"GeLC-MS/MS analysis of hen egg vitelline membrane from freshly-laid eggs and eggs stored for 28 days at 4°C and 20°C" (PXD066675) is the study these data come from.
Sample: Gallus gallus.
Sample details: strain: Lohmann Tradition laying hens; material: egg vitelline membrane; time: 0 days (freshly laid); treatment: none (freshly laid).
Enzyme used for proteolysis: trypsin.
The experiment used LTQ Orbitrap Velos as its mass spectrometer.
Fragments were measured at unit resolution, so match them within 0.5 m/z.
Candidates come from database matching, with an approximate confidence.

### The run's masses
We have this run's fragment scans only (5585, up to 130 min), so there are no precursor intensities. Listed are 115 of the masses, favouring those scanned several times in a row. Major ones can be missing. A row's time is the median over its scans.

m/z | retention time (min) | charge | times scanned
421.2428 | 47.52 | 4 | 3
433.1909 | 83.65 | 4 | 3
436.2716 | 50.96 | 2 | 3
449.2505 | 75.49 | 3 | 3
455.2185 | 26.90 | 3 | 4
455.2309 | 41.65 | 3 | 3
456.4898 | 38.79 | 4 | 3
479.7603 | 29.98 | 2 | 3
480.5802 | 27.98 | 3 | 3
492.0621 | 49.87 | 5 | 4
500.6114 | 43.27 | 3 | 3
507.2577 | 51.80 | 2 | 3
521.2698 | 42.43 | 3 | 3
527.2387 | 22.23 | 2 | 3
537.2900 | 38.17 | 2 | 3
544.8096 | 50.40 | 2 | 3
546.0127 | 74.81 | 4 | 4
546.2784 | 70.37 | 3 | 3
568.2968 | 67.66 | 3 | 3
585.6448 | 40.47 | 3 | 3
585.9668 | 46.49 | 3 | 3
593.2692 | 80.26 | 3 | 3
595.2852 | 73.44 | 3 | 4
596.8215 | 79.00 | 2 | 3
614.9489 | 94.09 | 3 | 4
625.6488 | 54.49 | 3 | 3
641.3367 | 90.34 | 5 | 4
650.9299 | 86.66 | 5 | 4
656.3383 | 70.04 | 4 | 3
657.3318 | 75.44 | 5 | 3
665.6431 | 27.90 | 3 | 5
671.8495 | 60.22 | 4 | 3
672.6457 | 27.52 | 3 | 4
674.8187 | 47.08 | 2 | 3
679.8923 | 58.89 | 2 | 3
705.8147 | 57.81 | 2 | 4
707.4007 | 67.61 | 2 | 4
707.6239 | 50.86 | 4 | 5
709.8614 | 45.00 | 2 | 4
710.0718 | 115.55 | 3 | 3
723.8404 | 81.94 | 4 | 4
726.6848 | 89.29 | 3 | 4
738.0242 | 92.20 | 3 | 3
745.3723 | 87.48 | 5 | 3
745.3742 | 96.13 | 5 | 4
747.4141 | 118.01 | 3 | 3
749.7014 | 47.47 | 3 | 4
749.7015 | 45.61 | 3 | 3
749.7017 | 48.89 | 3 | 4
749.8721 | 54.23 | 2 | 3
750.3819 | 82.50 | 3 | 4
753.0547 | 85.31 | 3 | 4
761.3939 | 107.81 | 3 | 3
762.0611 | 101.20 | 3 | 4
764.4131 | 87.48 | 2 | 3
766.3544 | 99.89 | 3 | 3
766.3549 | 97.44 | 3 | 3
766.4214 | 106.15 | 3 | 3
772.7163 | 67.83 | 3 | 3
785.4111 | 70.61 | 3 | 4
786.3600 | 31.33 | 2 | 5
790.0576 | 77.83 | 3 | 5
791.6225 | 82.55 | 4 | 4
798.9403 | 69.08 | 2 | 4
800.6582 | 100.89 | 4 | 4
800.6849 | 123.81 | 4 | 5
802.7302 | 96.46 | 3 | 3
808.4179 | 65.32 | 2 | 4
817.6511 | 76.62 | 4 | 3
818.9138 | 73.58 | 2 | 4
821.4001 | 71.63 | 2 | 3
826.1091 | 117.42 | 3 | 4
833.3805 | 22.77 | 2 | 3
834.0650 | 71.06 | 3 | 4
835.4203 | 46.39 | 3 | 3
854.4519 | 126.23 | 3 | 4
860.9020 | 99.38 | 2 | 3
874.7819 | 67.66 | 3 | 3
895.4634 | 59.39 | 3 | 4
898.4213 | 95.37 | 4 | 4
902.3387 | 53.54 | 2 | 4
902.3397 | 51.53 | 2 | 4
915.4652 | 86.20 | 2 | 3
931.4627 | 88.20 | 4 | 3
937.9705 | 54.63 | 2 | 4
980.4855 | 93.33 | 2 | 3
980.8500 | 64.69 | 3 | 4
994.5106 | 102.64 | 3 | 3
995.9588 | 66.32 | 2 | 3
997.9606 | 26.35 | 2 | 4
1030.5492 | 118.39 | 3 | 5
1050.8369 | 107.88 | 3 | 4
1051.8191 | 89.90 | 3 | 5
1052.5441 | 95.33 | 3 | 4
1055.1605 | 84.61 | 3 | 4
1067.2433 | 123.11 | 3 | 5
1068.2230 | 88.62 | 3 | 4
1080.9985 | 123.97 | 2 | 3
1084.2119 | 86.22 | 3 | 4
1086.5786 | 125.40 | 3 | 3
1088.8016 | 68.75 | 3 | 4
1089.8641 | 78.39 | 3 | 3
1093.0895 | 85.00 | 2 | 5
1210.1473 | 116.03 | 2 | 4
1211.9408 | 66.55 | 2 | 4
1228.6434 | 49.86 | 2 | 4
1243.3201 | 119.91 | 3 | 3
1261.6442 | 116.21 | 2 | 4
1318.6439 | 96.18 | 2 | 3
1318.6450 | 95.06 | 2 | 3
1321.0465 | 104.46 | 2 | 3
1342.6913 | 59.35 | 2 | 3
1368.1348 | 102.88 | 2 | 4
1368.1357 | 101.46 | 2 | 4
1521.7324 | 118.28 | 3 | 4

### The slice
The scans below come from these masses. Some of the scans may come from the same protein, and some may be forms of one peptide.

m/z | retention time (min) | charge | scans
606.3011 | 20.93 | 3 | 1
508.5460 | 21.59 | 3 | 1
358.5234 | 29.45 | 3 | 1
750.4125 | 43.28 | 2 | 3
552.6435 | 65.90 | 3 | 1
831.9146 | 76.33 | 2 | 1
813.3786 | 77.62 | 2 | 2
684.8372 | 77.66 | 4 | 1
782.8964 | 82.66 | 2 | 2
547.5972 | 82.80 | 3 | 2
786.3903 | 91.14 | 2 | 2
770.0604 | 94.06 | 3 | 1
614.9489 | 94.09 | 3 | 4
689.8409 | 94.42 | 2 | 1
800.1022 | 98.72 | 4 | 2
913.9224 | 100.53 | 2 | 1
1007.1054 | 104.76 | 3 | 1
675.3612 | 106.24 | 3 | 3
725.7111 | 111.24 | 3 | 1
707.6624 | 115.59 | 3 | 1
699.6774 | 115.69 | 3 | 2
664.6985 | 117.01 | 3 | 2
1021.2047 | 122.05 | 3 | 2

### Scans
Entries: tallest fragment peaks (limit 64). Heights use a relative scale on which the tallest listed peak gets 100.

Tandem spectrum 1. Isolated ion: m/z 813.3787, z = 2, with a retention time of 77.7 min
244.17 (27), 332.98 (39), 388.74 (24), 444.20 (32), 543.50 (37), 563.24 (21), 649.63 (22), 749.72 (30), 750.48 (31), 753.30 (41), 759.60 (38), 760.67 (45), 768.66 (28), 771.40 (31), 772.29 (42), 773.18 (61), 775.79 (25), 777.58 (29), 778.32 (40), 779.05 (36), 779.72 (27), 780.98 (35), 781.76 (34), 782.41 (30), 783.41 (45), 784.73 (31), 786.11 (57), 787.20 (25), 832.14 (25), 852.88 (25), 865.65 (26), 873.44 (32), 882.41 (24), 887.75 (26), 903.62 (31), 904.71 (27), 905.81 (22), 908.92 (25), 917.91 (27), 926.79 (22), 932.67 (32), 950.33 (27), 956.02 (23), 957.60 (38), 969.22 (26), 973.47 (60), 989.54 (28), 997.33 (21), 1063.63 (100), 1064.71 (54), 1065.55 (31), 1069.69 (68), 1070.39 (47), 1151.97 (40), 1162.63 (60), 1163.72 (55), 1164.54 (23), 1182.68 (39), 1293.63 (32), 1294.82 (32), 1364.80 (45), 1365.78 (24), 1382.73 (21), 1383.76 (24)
Ion assignments: 1063.63 y9, 1162.63 y10, 1163.72 y10 isotope, 1064.71 y9 isotope, 1364.80 y12, 332.98 b3, 1182.68 b10, 543.50 y5, 444.20 y4, 1293.63 y11, 1294.82 y11 isotope, 903.62 y8, 244.17 y2 or b2-H2O, 1365.78 y12 isotope, 1382.73 b12, 563.24 b5
Assignment: M(+15.99)NAMVC(+57.02)C(+57.02)SLVSIPK
Match confidence: good, 95%

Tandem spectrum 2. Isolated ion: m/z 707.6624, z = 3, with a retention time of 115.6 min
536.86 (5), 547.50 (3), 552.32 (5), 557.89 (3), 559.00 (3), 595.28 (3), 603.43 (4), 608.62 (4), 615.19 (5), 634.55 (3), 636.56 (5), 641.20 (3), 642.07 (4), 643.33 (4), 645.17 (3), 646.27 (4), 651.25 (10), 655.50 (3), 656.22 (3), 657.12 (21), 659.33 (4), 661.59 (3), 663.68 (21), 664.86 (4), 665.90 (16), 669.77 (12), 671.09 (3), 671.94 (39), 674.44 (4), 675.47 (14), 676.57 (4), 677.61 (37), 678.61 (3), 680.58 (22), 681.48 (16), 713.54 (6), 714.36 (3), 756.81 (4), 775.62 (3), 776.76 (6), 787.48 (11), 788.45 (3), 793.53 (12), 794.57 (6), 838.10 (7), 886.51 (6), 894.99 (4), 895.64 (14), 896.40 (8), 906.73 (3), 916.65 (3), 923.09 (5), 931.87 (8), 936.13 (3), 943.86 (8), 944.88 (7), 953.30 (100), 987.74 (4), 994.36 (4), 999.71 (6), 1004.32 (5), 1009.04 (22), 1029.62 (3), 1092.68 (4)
Ion assignments: none made
Assignment: none found

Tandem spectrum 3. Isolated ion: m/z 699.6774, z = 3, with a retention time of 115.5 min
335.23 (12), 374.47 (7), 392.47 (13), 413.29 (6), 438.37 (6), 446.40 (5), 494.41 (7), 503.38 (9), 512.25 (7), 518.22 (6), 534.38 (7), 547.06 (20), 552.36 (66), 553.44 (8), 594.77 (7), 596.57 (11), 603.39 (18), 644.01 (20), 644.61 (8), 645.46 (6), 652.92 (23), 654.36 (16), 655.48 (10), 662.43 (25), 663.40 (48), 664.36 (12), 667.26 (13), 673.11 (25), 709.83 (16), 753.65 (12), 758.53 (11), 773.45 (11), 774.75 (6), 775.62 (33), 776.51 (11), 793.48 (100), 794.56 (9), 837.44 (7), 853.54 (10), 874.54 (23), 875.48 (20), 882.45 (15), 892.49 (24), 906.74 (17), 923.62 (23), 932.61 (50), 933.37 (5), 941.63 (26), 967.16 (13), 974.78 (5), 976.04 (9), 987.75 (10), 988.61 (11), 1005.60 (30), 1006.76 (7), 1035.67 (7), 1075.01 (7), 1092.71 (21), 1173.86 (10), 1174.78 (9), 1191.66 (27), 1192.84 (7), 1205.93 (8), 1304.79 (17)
Ion assignments: 793.48 y7 or b7, 552.36 y5, 932.61 b17^2+, 663.40 y6-NH3, 1005.60 b9, 1191.66 b11, 941.63 y17^2+, 662.43 y6-H2O, 892.49 b8, 874.54 b8-H2O, 923.62 b17-H2O^2+, 652.92 y12^2+ or b12^2+, 1092.71 y10, 547.06 y10^2+, 644.01 b12-H2O^2+ or y12-H2O^2+, 603.39 y11^2+, 1304.79 y12 or b12, 967.16 b18-H2O^2+, 335.23 y3, 664.36 y6-NH3 isotope, 988.61 b9-NH3, 596.57 b11^2+, 773.45 b14^2+, 853.54 b15^2+, 503.38 b9^2+, 976.04 b18^2+, 553.44 y5 isotope, 534.38 y5-H2O, 494.41 b9-H2O^2+, 1006.76 b9 isotope, 1192.84 b11 isotope, 1035.67 y9, 518.22 y9^2+, 446.40 b4
Assignment: NTDDTFVVIGEIIQC(+57.02)GTSK
Match confidence: firm, 99%

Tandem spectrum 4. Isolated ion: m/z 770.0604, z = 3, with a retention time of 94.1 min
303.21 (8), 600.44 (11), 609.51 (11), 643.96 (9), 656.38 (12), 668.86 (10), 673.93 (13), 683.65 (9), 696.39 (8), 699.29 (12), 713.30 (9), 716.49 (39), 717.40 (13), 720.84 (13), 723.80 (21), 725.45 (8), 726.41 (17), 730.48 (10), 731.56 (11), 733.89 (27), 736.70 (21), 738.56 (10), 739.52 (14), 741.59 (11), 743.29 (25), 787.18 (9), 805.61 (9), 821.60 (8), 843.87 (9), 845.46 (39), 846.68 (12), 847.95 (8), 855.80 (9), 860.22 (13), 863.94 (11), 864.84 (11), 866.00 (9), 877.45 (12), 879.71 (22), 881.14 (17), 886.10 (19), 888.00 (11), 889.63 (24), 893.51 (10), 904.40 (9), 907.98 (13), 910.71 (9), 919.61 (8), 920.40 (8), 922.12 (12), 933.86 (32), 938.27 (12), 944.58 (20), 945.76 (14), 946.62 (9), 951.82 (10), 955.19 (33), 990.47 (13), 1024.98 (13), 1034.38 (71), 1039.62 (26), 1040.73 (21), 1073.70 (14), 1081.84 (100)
Ion assignments: 1081.84 b21^2+, 1034.38 y20^2+, 845.46 y8, 716.49 y7, 955.19 y18^2+, 889.63 b17^2+, 944.58 y9, 726.41 b8-NH3, 945.76 y9 isotope, 1073.70 y10, 717.40 y7 isotope, 990.47 y19^2+, 919.61 y17^2+, 303.21 y3, 725.45 b8-H2O
Assignment: QLSAAGSKYIDTEVENAIN(+0.98)GVK
Match confidence: good, 85%
Other candidates: QLSAAGSKYIDTEVEN(+0.98)AINGVK [speculative, 10%]

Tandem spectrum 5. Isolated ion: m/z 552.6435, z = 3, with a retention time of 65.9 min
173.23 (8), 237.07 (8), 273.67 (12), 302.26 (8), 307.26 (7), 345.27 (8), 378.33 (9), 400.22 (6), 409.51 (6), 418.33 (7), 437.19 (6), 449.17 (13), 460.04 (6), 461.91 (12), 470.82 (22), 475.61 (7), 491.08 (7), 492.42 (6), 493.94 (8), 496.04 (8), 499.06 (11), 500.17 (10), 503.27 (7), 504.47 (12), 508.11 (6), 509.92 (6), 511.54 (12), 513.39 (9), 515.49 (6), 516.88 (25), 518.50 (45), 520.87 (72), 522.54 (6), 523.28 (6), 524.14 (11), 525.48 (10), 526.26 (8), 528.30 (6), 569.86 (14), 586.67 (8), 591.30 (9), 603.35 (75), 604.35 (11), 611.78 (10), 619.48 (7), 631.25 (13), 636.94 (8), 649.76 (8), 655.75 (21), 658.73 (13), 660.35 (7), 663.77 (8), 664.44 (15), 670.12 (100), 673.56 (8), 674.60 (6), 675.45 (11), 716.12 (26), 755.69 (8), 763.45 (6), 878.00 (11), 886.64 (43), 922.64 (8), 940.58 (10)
Ion assignments: none made
Assignment: no reliable match

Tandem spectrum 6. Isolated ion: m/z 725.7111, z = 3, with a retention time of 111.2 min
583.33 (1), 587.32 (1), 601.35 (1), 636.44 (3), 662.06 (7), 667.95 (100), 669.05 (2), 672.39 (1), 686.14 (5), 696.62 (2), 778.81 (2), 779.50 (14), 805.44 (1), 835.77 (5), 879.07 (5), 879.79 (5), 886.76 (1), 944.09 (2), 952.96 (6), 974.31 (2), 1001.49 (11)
Ion assignments: 667.95 y17^3+, 952.96 y16^2+, 879.07 y15^2+, 835.77 y14^2+, 686.14 y12^2+, 636.44 y11^2+, 778.81 y13^2+
Assignment: SSPFSIWVNGERIDALLDR
Match confidence: firm, 99%

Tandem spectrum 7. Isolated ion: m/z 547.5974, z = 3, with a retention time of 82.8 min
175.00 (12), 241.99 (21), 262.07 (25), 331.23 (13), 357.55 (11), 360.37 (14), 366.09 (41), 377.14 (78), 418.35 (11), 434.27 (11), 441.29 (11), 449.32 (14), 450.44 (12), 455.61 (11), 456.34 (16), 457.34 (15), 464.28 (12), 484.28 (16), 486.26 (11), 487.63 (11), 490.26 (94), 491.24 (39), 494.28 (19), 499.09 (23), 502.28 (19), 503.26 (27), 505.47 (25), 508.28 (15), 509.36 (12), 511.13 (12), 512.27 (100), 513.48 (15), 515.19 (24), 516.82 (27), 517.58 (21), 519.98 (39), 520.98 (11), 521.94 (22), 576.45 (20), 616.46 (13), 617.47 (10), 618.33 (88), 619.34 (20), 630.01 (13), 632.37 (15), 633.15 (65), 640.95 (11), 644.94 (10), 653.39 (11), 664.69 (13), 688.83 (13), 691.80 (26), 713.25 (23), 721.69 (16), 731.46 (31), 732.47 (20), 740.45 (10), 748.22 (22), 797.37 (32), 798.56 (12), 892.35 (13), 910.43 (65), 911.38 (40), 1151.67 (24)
Ion assignments: none made
Assignment: unidentified

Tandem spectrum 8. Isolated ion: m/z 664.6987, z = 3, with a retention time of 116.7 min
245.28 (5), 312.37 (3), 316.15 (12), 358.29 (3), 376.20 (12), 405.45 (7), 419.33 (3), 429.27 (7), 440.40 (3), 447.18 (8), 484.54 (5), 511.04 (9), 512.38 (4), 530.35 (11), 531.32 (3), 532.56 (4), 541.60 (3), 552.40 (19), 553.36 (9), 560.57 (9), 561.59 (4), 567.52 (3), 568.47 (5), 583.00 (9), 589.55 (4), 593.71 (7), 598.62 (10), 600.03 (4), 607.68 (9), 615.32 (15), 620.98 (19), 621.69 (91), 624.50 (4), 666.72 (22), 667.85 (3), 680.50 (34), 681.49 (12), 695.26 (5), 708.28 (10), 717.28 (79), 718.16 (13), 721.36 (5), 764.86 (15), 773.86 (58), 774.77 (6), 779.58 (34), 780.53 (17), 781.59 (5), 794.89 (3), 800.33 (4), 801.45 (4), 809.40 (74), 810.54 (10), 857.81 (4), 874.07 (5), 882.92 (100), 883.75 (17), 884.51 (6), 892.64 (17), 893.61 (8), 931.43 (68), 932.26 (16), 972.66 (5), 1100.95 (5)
Ion assignments: 882.92 y15^2+, 717.28 y12^2+, 809.40 y14^2+, 931.43 y16^2+, 773.86 y13^2+, 680.50 y5, 779.58 y6, 666.72 y11^2+, 552.40 y4, 780.53 y6 isotope, 892.64 y7, 376.20 b3, 681.49 y5 isotope, 598.62 b11-H2O^2+, 511.04 y8^2+, 607.68 b11^2+, 553.36 y4 isotope, 893.61 y7 isotope, 405.45 y3, 568.47 y9^2+, 972.66 b9, 419.33 a4, 358.29 b3-H2O
Assignment: MPFALTPVDKLVQFMVR
Match confidence: firm, 99%

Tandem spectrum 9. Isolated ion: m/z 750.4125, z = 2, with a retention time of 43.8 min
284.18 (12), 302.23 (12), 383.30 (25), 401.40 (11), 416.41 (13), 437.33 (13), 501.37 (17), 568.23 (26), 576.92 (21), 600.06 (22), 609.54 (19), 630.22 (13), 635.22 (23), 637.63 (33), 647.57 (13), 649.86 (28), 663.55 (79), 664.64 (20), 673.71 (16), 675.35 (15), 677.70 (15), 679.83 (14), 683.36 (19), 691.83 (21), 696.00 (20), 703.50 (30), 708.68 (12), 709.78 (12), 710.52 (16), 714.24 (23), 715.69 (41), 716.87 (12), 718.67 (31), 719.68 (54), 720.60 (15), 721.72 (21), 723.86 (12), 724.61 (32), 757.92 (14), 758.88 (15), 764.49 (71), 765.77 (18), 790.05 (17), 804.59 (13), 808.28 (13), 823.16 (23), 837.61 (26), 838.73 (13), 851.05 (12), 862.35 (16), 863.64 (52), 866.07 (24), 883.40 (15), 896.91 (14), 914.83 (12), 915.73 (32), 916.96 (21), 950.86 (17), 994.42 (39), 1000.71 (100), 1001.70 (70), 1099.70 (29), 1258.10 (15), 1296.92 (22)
Ion assignments: 1000.71 y9, 663.55 y6, 764.49 y7, 1001.70 y9 isotope, 863.64 y8, 637.63 b6, 718.67 b7-H2O, 1099.70 y10, 837.61 b8, 600.06 y11^2+, 1296.92 b12, 664.64 y6 isotope, 609.54 a6, 677.70 b13^2+, 838.73 b8 isotope, 302.23 b3, 401.40 b4
Assignment: TTVVVHVTPSFQGK
Match confidence: firm, 99%

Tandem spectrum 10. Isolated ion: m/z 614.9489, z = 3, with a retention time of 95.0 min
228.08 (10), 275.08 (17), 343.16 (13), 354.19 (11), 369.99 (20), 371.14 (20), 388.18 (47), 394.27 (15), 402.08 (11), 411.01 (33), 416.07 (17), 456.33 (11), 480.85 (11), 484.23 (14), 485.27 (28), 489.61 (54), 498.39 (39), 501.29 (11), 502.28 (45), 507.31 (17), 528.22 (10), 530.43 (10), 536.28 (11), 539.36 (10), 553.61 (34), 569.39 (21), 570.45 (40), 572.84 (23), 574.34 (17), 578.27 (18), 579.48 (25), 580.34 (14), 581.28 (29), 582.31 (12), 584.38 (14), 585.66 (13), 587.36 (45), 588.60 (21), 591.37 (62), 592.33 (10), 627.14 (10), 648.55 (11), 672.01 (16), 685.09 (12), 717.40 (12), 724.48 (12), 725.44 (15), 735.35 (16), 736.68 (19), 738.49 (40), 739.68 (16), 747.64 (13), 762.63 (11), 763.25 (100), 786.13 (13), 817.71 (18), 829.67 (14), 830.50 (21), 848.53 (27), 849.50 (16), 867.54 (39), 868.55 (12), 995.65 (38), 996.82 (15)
Ion assignments: 591.37 y5, 738.49 y6, 498.39 y8^2+, 867.54 y7, 995.65 y8, 553.61 b10^2+, 848.53 b8, 830.50 b8-H2O, 369.99 y6^2+, 736.68 y12^2+, 574.34 y5-NH3, 735.35 b7, 672.01 y11^2+, 739.68 y6 isotope, 996.82 y8 isotope, 829.67 y14^2+, 786.13 y13^2+, 717.40 b7-H2O, 868.55 y7 isotope, 501.29 b5, 627.14 b11^2+, 592.33 y5 isotope
Assignment: GQSVEM(+15.99)SIQEFGNSWK
Match confidence: firm, 99%

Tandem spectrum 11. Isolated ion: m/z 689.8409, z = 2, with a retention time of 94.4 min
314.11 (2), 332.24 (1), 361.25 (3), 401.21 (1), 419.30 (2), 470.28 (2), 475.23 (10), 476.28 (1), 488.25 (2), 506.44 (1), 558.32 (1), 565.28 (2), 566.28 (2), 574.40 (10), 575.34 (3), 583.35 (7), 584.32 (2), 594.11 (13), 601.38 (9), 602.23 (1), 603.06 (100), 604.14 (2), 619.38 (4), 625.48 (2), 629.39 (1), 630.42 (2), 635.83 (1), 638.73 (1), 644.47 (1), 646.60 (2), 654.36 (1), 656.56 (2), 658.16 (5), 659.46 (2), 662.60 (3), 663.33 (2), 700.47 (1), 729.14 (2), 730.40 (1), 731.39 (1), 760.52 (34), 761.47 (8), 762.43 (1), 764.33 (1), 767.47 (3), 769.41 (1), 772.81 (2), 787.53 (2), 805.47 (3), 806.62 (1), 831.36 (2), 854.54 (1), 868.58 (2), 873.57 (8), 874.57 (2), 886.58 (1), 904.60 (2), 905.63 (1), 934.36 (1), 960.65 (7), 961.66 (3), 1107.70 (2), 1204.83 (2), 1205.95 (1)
Ion assignments: 603.06 y10^2+, 760.52 y6, 594.11 y10-H2O^2+, 574.40 y5, 475.23 y4, 601.38 b6-H2O, 761.47 y6 isotope, 873.57 y7, 960.65 y8, 619.38 b6, 805.47 b7, 961.66 y8 isotope, 361.25 y3, 575.34 y5 isotope, 646.60 y11^2+, 787.53 b7-H2O, 904.60 b8, 488.25 b5-H2O, 874.57 y7 isotope, 806.62 b7 isotope, 905.63 b8 isotope, 602.23 b6-H2O isotope, 476.28 y4 isotope
Assignment: SSPFSIWVNGER
Match confidence: firm, 99%

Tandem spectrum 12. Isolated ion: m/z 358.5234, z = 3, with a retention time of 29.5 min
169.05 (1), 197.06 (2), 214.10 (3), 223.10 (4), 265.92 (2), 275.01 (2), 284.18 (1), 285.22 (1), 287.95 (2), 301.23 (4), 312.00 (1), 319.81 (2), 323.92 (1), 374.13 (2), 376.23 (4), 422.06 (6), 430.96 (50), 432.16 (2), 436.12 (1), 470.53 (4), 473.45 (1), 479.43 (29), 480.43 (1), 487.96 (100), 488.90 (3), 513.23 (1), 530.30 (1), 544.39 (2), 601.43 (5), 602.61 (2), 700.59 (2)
Ion assignments: 487.96 y8^2+, 430.96 y7^2+, 479.43 y8-NH3^2+, 601.43 y5, 301.23 y5^2+, 214.10 b2, 374.13 b3, 544.39 y4, 602.61 y5 isotope
Assignment: VNC(+57.02)VGLFHK
Match confidence: firm, 99%

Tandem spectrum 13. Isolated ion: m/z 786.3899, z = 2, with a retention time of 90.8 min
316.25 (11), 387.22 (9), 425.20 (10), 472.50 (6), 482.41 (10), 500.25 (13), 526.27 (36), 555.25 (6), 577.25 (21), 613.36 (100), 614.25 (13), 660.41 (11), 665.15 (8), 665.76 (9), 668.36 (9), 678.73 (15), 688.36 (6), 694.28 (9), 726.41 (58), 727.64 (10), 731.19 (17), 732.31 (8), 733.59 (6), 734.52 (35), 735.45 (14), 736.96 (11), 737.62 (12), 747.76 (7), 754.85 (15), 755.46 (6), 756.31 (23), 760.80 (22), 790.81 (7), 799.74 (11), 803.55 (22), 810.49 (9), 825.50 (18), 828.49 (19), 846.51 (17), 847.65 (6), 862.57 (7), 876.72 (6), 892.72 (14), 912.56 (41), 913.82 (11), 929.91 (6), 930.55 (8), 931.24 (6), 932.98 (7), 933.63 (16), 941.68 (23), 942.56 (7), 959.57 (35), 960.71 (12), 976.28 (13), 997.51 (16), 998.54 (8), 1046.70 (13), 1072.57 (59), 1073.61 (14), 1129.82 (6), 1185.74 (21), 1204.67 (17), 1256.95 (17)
Ion assignments: 613.36 y5, 1072.57 y9, 726.41 y6, 912.56 y8, 526.27 y4, 959.57 b9, 1185.74 y10, 828.49 b8-H2O, 825.50 y7, 846.51 b8, 1073.61 y9 isotope, 614.25 y5 isotope, 1046.70 b10, 500.25 b5, 960.71 b9 isotope, 316.25 b3, 660.41 b6, 425.20 y3, 482.41 b5-H2O, 387.22 b4, 847.65 b8 isotope
Assignment: SEVALC(+57.02)SVLSTYSR
Match confidence: firm, 99%

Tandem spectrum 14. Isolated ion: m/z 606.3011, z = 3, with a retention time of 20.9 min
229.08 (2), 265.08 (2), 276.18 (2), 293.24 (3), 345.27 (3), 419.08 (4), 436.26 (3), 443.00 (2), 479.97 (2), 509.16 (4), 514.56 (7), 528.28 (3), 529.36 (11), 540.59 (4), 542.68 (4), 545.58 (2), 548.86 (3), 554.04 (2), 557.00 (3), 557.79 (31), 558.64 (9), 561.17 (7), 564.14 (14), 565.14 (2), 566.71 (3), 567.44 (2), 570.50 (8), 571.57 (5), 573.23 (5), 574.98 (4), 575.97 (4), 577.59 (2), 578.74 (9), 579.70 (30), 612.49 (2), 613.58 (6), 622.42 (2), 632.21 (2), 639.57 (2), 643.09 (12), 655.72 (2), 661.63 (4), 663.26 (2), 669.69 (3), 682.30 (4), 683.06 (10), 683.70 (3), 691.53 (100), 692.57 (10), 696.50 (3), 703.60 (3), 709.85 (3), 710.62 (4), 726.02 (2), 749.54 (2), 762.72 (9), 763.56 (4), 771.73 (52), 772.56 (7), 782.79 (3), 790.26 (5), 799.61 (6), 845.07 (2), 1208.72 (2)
Ion assignments: 691.53 y13^2+, 771.73 y14^2+, 557.79 y10^2+ or b12-H2O^2+, 643.09 y12^2+, 529.36 y4, 762.72 y14-H2O^2+ or y14-NH3^2+, 436.26 b4, 566.71 b12^2+, 276.18 b3, 845.07 y15^2+
Assignment: AGM(+15.99)C(+57.02)PAVGSSPTRPTRR
Match confidence: good, 90%

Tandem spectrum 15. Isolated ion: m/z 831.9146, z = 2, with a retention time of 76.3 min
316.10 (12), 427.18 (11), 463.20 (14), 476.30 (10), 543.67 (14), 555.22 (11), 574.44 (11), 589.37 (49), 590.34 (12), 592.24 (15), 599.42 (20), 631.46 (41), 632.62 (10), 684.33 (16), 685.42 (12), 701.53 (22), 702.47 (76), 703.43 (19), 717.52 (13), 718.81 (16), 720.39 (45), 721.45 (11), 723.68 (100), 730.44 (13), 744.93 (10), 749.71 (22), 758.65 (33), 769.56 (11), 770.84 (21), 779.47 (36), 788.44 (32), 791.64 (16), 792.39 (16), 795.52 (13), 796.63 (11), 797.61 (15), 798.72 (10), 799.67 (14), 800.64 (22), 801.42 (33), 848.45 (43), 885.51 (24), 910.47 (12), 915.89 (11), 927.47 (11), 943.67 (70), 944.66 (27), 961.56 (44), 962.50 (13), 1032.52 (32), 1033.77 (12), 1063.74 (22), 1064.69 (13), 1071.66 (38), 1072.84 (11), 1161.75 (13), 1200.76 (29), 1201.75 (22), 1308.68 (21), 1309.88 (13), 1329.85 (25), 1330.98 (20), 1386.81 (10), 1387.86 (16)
Ion assignments: 702.47 b6, 943.67 b8, 720.39 y6, 961.56 y8, 848.45 y7, 631.46 b5, 1071.66 b9, 758.65 b13^2+, 1032.52 y9, 1200.76 b10, 944.66 b8 isotope, 1329.85 b11, 1201.75 b10 isotope, 1308.68 y11, 1330.98 b11 isotope, 703.43 b6 isotope, 797.61 b7-H2O, 592.24 y5, 463.20 y4, 962.50 y8 isotope, 1072.84 b9 isotope, 721.45 y6 isotope, 1386.81 b12, 632.62 b5 isotope, 798.72 b7-H2O isotope
Assignment: LLKFEALQQEEGEE
Match confidence: firm, 99%

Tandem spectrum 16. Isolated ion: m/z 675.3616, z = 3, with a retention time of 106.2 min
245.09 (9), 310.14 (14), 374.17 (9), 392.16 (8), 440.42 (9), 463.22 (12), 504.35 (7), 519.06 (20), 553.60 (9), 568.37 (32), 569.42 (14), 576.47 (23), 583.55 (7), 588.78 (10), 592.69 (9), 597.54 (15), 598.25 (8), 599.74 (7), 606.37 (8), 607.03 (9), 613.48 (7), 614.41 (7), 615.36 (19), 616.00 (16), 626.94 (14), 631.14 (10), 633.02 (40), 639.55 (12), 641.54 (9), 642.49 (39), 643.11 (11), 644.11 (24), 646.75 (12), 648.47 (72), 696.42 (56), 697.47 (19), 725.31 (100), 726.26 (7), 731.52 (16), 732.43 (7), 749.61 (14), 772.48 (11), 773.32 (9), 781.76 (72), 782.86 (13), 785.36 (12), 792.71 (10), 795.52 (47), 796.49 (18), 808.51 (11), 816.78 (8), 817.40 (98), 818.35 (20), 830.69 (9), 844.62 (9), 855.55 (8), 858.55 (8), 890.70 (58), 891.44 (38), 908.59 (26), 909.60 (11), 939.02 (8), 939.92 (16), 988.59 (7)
Ion assignments: 725.31 y12^2+, 817.40 y14^2+, 781.76 y13^2+, 890.70 y15^2+, 696.42 y5, 795.52 y6, 568.37 y4, 908.59 y7, 576.47 y9^2+ or b5, 519.06 y8^2+, 697.47 y5 isotope, 615.36 b11^2+, 796.49 y6 isotope, 569.42 y4 isotope, 463.22 b4, 909.60 y7 isotope, 245.09 b2, 374.17 b3-H2O, 606.37 b11-H2O^2+, 939.02 y16^2+, 392.16 b3, 855.55 b8-H2O, 988.59 b9
Assignment: M(+15.99)PFALTPVDKLVQFM(+15.99)VR
Match confidence: firm, 99%

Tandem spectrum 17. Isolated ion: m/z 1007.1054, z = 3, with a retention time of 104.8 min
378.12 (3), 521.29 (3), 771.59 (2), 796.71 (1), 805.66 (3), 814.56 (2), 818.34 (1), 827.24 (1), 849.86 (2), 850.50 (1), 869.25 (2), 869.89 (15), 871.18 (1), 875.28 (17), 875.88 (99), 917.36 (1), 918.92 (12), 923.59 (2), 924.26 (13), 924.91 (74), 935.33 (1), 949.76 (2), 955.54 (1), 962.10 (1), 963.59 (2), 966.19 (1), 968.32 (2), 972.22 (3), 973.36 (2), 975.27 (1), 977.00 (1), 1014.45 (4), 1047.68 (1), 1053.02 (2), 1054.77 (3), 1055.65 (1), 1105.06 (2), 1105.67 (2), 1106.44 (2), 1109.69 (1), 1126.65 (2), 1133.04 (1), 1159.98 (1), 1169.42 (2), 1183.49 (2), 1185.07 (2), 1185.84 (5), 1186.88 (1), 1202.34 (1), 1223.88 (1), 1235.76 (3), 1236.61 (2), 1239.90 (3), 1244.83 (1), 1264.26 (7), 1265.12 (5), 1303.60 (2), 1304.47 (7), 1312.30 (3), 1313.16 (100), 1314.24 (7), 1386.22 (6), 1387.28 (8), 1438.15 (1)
Ion assignments: 875.28 y22^3+, 924.26 y23^3+, 1264.26 y21^2+, 1386.22 y23^2+, 1014.45 y8, 378.12 b3-H2O, 521.29 y4, 1054.77 y17^2+, 1235.76 y20^2+, 923.59 y15^2+, 814.56 y13^2+, 1185.07 y19^2+
Assignment: FTFPGTC(+57.02)TYVFASHC(+57.02)NDSYQDFNIK
Match confidence: good, 90%

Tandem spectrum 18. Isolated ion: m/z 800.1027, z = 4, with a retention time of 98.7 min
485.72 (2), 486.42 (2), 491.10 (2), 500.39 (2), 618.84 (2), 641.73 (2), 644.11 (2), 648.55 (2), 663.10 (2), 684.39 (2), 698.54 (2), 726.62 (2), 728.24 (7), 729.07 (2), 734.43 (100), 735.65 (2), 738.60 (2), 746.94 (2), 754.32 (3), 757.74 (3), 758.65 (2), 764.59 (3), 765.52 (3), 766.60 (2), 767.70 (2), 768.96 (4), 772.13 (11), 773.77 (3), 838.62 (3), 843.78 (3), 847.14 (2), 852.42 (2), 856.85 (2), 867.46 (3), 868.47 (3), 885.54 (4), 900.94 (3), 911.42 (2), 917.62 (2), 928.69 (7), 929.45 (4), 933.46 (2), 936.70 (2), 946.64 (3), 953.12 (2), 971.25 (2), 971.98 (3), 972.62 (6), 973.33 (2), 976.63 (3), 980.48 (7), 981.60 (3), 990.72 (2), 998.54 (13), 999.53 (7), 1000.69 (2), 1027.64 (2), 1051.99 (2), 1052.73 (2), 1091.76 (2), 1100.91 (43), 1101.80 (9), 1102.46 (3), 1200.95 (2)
Ion assignments: 734.43 y20^3+, 1100.91 y20^2+, 998.54 b9, 772.13 y21^3+, 928.69 y17^2+, 999.53 b9 isotope, 885.54 b8, 971.98 y18^2+, 1051.99 y19^2+
Assignment: GGHWSC(+57.02)ISLPC(+57.02)SGSC(+57.02)SIDGGFHITTFDNK
Match confidence: good, 90%

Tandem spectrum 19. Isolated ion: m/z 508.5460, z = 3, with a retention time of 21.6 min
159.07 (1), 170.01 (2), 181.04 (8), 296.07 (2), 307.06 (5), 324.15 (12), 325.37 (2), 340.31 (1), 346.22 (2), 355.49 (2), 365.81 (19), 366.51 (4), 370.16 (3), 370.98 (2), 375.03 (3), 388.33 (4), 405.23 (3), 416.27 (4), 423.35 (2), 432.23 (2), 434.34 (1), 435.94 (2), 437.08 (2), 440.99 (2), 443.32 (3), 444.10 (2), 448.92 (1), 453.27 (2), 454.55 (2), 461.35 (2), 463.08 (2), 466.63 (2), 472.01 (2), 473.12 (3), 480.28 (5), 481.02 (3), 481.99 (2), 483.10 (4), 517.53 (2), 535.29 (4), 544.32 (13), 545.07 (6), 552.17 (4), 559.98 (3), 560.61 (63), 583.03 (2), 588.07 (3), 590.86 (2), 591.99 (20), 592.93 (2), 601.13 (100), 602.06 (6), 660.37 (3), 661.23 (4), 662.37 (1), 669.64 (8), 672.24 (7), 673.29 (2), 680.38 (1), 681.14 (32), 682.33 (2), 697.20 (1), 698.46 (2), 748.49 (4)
Ion assignments: 601.13 y11^2+, 560.61 b9^2+, 681.14 y12^2+, 591.99 y11-H2O^2+, 365.81 y7-H2O^2+, 544.32 y10^2+, 324.15 b2, 661.23 y6, 748.49 y7, 443.32 y8^2+, 432.23 b7^2+, 437.08 b3, 662.37 y6 isotope
Assignment: YC(+57.02)LSDHSC(+57.02)PGAEK
Match confidence: firm, 99%

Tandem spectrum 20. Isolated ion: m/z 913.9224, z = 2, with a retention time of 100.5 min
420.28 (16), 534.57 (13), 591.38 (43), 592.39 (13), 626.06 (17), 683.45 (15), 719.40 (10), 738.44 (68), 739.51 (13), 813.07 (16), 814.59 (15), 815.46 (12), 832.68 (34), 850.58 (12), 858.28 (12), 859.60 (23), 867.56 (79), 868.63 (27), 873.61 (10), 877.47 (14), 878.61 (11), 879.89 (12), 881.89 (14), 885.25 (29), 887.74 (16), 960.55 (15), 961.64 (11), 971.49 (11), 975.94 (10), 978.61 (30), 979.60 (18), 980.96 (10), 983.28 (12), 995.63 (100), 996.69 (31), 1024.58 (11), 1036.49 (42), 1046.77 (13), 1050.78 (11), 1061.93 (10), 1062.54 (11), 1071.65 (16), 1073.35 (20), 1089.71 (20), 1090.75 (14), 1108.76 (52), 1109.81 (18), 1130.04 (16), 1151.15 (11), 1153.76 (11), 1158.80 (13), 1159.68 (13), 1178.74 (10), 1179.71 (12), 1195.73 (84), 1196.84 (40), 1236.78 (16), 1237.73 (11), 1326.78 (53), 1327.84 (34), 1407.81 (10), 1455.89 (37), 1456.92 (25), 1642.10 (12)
Relative to scan 10, the neutral mass is about 15.99 Da lighter. Shared peaks include that scan's y5, y6, y7 and y8. Moved by the same mass: scan 10's b7 to 719.40, b8 to 832.68.
Ion assignments: 995.63 y8, 1195.73 y10, 867.56 y7, 738.44 y6, 1326.78 y11, 1108.76 y9, 591.38 y5, 1196.84 y10 isotope, 1455.89 y12, 832.68 b8, 1327.84 y11 isotope, 996.69 y8 isotope, 868.63 y7 isotope, 1456.92 y12 isotope, 1089.71 b10, 1109.81 y9 isotope, 1236.78 b11, 1071.65 b10-H2O, 420.28 y3, 814.59 b8-H2O, 960.55 b9, 1090.75 b10 isotope, 592.39 y5 isotope, 739.51 y6 isotope, 534.57 y4, 850.58 y7-NH3, 1642.10 y14, 961.64 b9 isotope, 1237.73 b11 isotope, 1407.81 b13, 1178.74 y10-NH3, 719.40 b7
Assignment: GQSVEMSIQEFGNSWK
Match confidence: firm, 99%

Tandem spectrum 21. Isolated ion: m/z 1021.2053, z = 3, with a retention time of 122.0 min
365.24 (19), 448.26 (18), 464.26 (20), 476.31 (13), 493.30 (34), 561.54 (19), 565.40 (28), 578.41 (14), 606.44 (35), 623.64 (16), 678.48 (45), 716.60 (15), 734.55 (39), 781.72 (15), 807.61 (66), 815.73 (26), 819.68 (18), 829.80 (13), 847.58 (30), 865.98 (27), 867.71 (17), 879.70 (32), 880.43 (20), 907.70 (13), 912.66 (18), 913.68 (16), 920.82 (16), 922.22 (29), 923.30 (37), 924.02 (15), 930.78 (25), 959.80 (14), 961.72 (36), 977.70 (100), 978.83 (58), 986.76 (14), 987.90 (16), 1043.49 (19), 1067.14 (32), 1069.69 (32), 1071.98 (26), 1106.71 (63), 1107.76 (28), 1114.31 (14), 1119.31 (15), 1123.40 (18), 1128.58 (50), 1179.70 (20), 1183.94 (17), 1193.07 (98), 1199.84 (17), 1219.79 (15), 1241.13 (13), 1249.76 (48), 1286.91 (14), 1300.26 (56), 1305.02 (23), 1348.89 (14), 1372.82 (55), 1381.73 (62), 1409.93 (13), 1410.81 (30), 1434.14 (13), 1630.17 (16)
Ion assignments: 977.70 y9, 1193.07 b22^2+, 807.61 y7, 1106.71 y10, 1128.58 b21^2+, 678.48 y6, 923.30 y17^2+, 879.70 y16^2+, 922.22 b17^2+, 565.40 y5, 1107.76 y10 isotope, 815.73 y15^2+, 1071.98 b20^2+, 1179.70 y21^2+, 464.26 y4, 1043.49 b19^2+, 1123.40 y20^2+, 912.66 b9-H2O, 1183.94 b22-H2O^2+, 1119.31 b21-H2O^2+, 1219.79 y11, 1348.89 y12, 1114.31 y20-H2O^2+, 1409.93 b26^2+
Assignment: DVTDTTALITWSKPLAEIEGIELTYGPK
Match confidence: firm, 99%

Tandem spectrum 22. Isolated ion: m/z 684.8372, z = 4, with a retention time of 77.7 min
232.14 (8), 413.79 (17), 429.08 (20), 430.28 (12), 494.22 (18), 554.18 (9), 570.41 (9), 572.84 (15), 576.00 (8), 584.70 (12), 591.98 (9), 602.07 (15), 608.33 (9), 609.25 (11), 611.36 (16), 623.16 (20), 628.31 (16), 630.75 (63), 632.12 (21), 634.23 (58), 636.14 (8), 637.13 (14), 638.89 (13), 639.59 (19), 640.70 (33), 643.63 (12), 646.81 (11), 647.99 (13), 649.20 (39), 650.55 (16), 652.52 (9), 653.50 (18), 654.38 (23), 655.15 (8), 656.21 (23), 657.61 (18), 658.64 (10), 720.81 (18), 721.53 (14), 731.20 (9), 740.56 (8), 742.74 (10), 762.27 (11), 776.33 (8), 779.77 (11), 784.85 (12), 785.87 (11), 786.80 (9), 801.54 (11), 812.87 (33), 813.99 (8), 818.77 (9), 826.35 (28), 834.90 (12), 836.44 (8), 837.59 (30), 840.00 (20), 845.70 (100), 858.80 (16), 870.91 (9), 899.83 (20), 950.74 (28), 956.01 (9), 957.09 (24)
Ion assignments: 845.70 y23^3+, 634.23 y17^3+, 649.20 b12^2+, 812.87 y22^3+, 837.59 b8, 950.74 y17^2+, 826.35 y7, 899.83 b17^2+, 494.22 y4, 720.81 y13^2+, 784.85 y14^2+, 609.25 y5, 956.01 b18^2+, 870.91 b16^2+, 232.14 y2
Assignment: TTVVVHVTPSFQGKVC(+57.02)GLC(+57.02)GDFDGR
Match confidence: firm, 99%

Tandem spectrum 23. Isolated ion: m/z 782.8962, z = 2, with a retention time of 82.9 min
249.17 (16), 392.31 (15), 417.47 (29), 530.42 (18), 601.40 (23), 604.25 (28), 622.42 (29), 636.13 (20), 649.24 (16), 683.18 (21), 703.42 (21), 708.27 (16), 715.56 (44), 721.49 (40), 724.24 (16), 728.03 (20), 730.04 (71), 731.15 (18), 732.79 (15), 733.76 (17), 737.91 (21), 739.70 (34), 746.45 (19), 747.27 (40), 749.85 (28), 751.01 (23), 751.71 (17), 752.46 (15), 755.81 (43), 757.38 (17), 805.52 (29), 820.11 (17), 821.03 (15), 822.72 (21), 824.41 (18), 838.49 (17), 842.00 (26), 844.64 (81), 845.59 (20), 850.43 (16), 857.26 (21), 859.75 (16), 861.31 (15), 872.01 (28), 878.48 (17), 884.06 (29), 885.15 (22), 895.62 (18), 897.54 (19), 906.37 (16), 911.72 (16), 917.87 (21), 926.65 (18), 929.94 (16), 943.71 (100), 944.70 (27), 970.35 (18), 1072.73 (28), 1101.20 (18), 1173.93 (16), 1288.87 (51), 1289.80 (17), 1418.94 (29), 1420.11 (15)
Ion assignments: 943.71 y9, 844.64 y8, 1288.87 y12, 715.56 y7, 721.49 b6, 1418.94 b13, 622.42 b5, 417.47 y4, 1072.73 y10, 944.70 y9 isotope, 601.40 y6, 703.42 b6-H2O, 845.59 y8 isotope, 926.65 y9-NH3, 530.42 y5, 1289.80 y12 isotope, 850.43 b7, 1420.11 b13 isotope, 392.31 b3
Assignment: YIDTEVENAINGVK
Match confidence: firm, 99%

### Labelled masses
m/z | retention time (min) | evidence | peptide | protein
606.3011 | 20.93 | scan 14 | AGM(+15.99)C(+57.02)PAVGSSPTRPTRR | WFDC2
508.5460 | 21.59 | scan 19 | YC(+57.02)LSDHSC(+57.02)PGAEK | WFDC2
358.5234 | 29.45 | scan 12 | VNC(+57.02)VGLFHK | Chicken beta-microseminoprotein-like 3 (A0A8M0FGD4)
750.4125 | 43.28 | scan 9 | TTVVVHVTPSFQGK | MUC5B
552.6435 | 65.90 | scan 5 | unassigned | -
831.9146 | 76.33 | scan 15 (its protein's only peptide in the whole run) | LLKFEALQQEEGEE | Riboflavin-binding protein (P02752) (rests on one peptide)
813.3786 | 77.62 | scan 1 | M(+15.99)NAMVC(+57.02)C(+57.02)SLVSIPK | Chicken beta-microseminoprotein-like 3 (A0A8M0FGD4)
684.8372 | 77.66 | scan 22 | TTVVVHVTPSFQGKVC(+57.02)GLC(+57.02)GDFDGR | MUC5B
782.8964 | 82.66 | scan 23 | YIDTEVENAINGVK | CLU
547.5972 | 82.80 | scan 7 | unassigned | -
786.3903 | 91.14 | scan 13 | SEVALC(+57.02)SVLSTYSR | MUC5B
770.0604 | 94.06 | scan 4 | QLSAAGSKYIDTEVENAIN(+0.98)GVK (site uncertain) | CLU
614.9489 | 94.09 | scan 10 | GQSVEM(+15.99)SIQEFGNSWK | MUC5B
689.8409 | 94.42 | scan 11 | SSPFSIWVNGER | CLU
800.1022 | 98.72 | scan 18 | GGHWSC(+57.02)ISLPC(+57.02)SGSC(+57.02)SIDGGFHITTFDNK | a variant or close relative of MUC5B
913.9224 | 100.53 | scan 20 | GQSVEMSIQEFGNSWK | MUC5B
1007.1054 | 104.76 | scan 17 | FTFPGTC(+57.02)TYVFASHC(+57.02)NDSYQDFNIK | MUC5B
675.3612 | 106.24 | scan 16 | M(+15.99)PFALTPVDKLVQFM(+15.99)VR | UMOD
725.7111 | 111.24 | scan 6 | SSPFSIWVNGERIDALLDR | CLU
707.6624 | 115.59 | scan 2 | unassigned | -
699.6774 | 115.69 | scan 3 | NTDDTFVVIGEIIQC(+57.02)GTSK | MUC5B
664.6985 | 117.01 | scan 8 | MPFALTPVDKLVQFMVR | UMOD
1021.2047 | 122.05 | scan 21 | DVTDTTALITWSKPLAEIEGIELTYGPK | TNC

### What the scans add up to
- Scans 1 and 12: 2 peptides of Chicken beta-microseminoprotein-like 3 (A0A8M0FGD4). These scans cover residues 37-50 and 55-63 of its 87 residues.
- Scans 3, 9, 10, 13, 17, 18, 20 and 22: 7 peptides of Mucin-5B (MUC5B, Q98UI9) or of its close relatives.
- Scans 4, 6, 11 and 23: 4 peptides of Clusterin (CLU, A0A8V0Y0J2). These scans cover residues 84-105 and 198-216 of its 503 residues.
- Scans 14 and 19: 2 peptides of WAP four-disulfide core domain 2 (WFDC2, A0A8V0YTD7). These scans cover residues 59-88 of its 282 residues.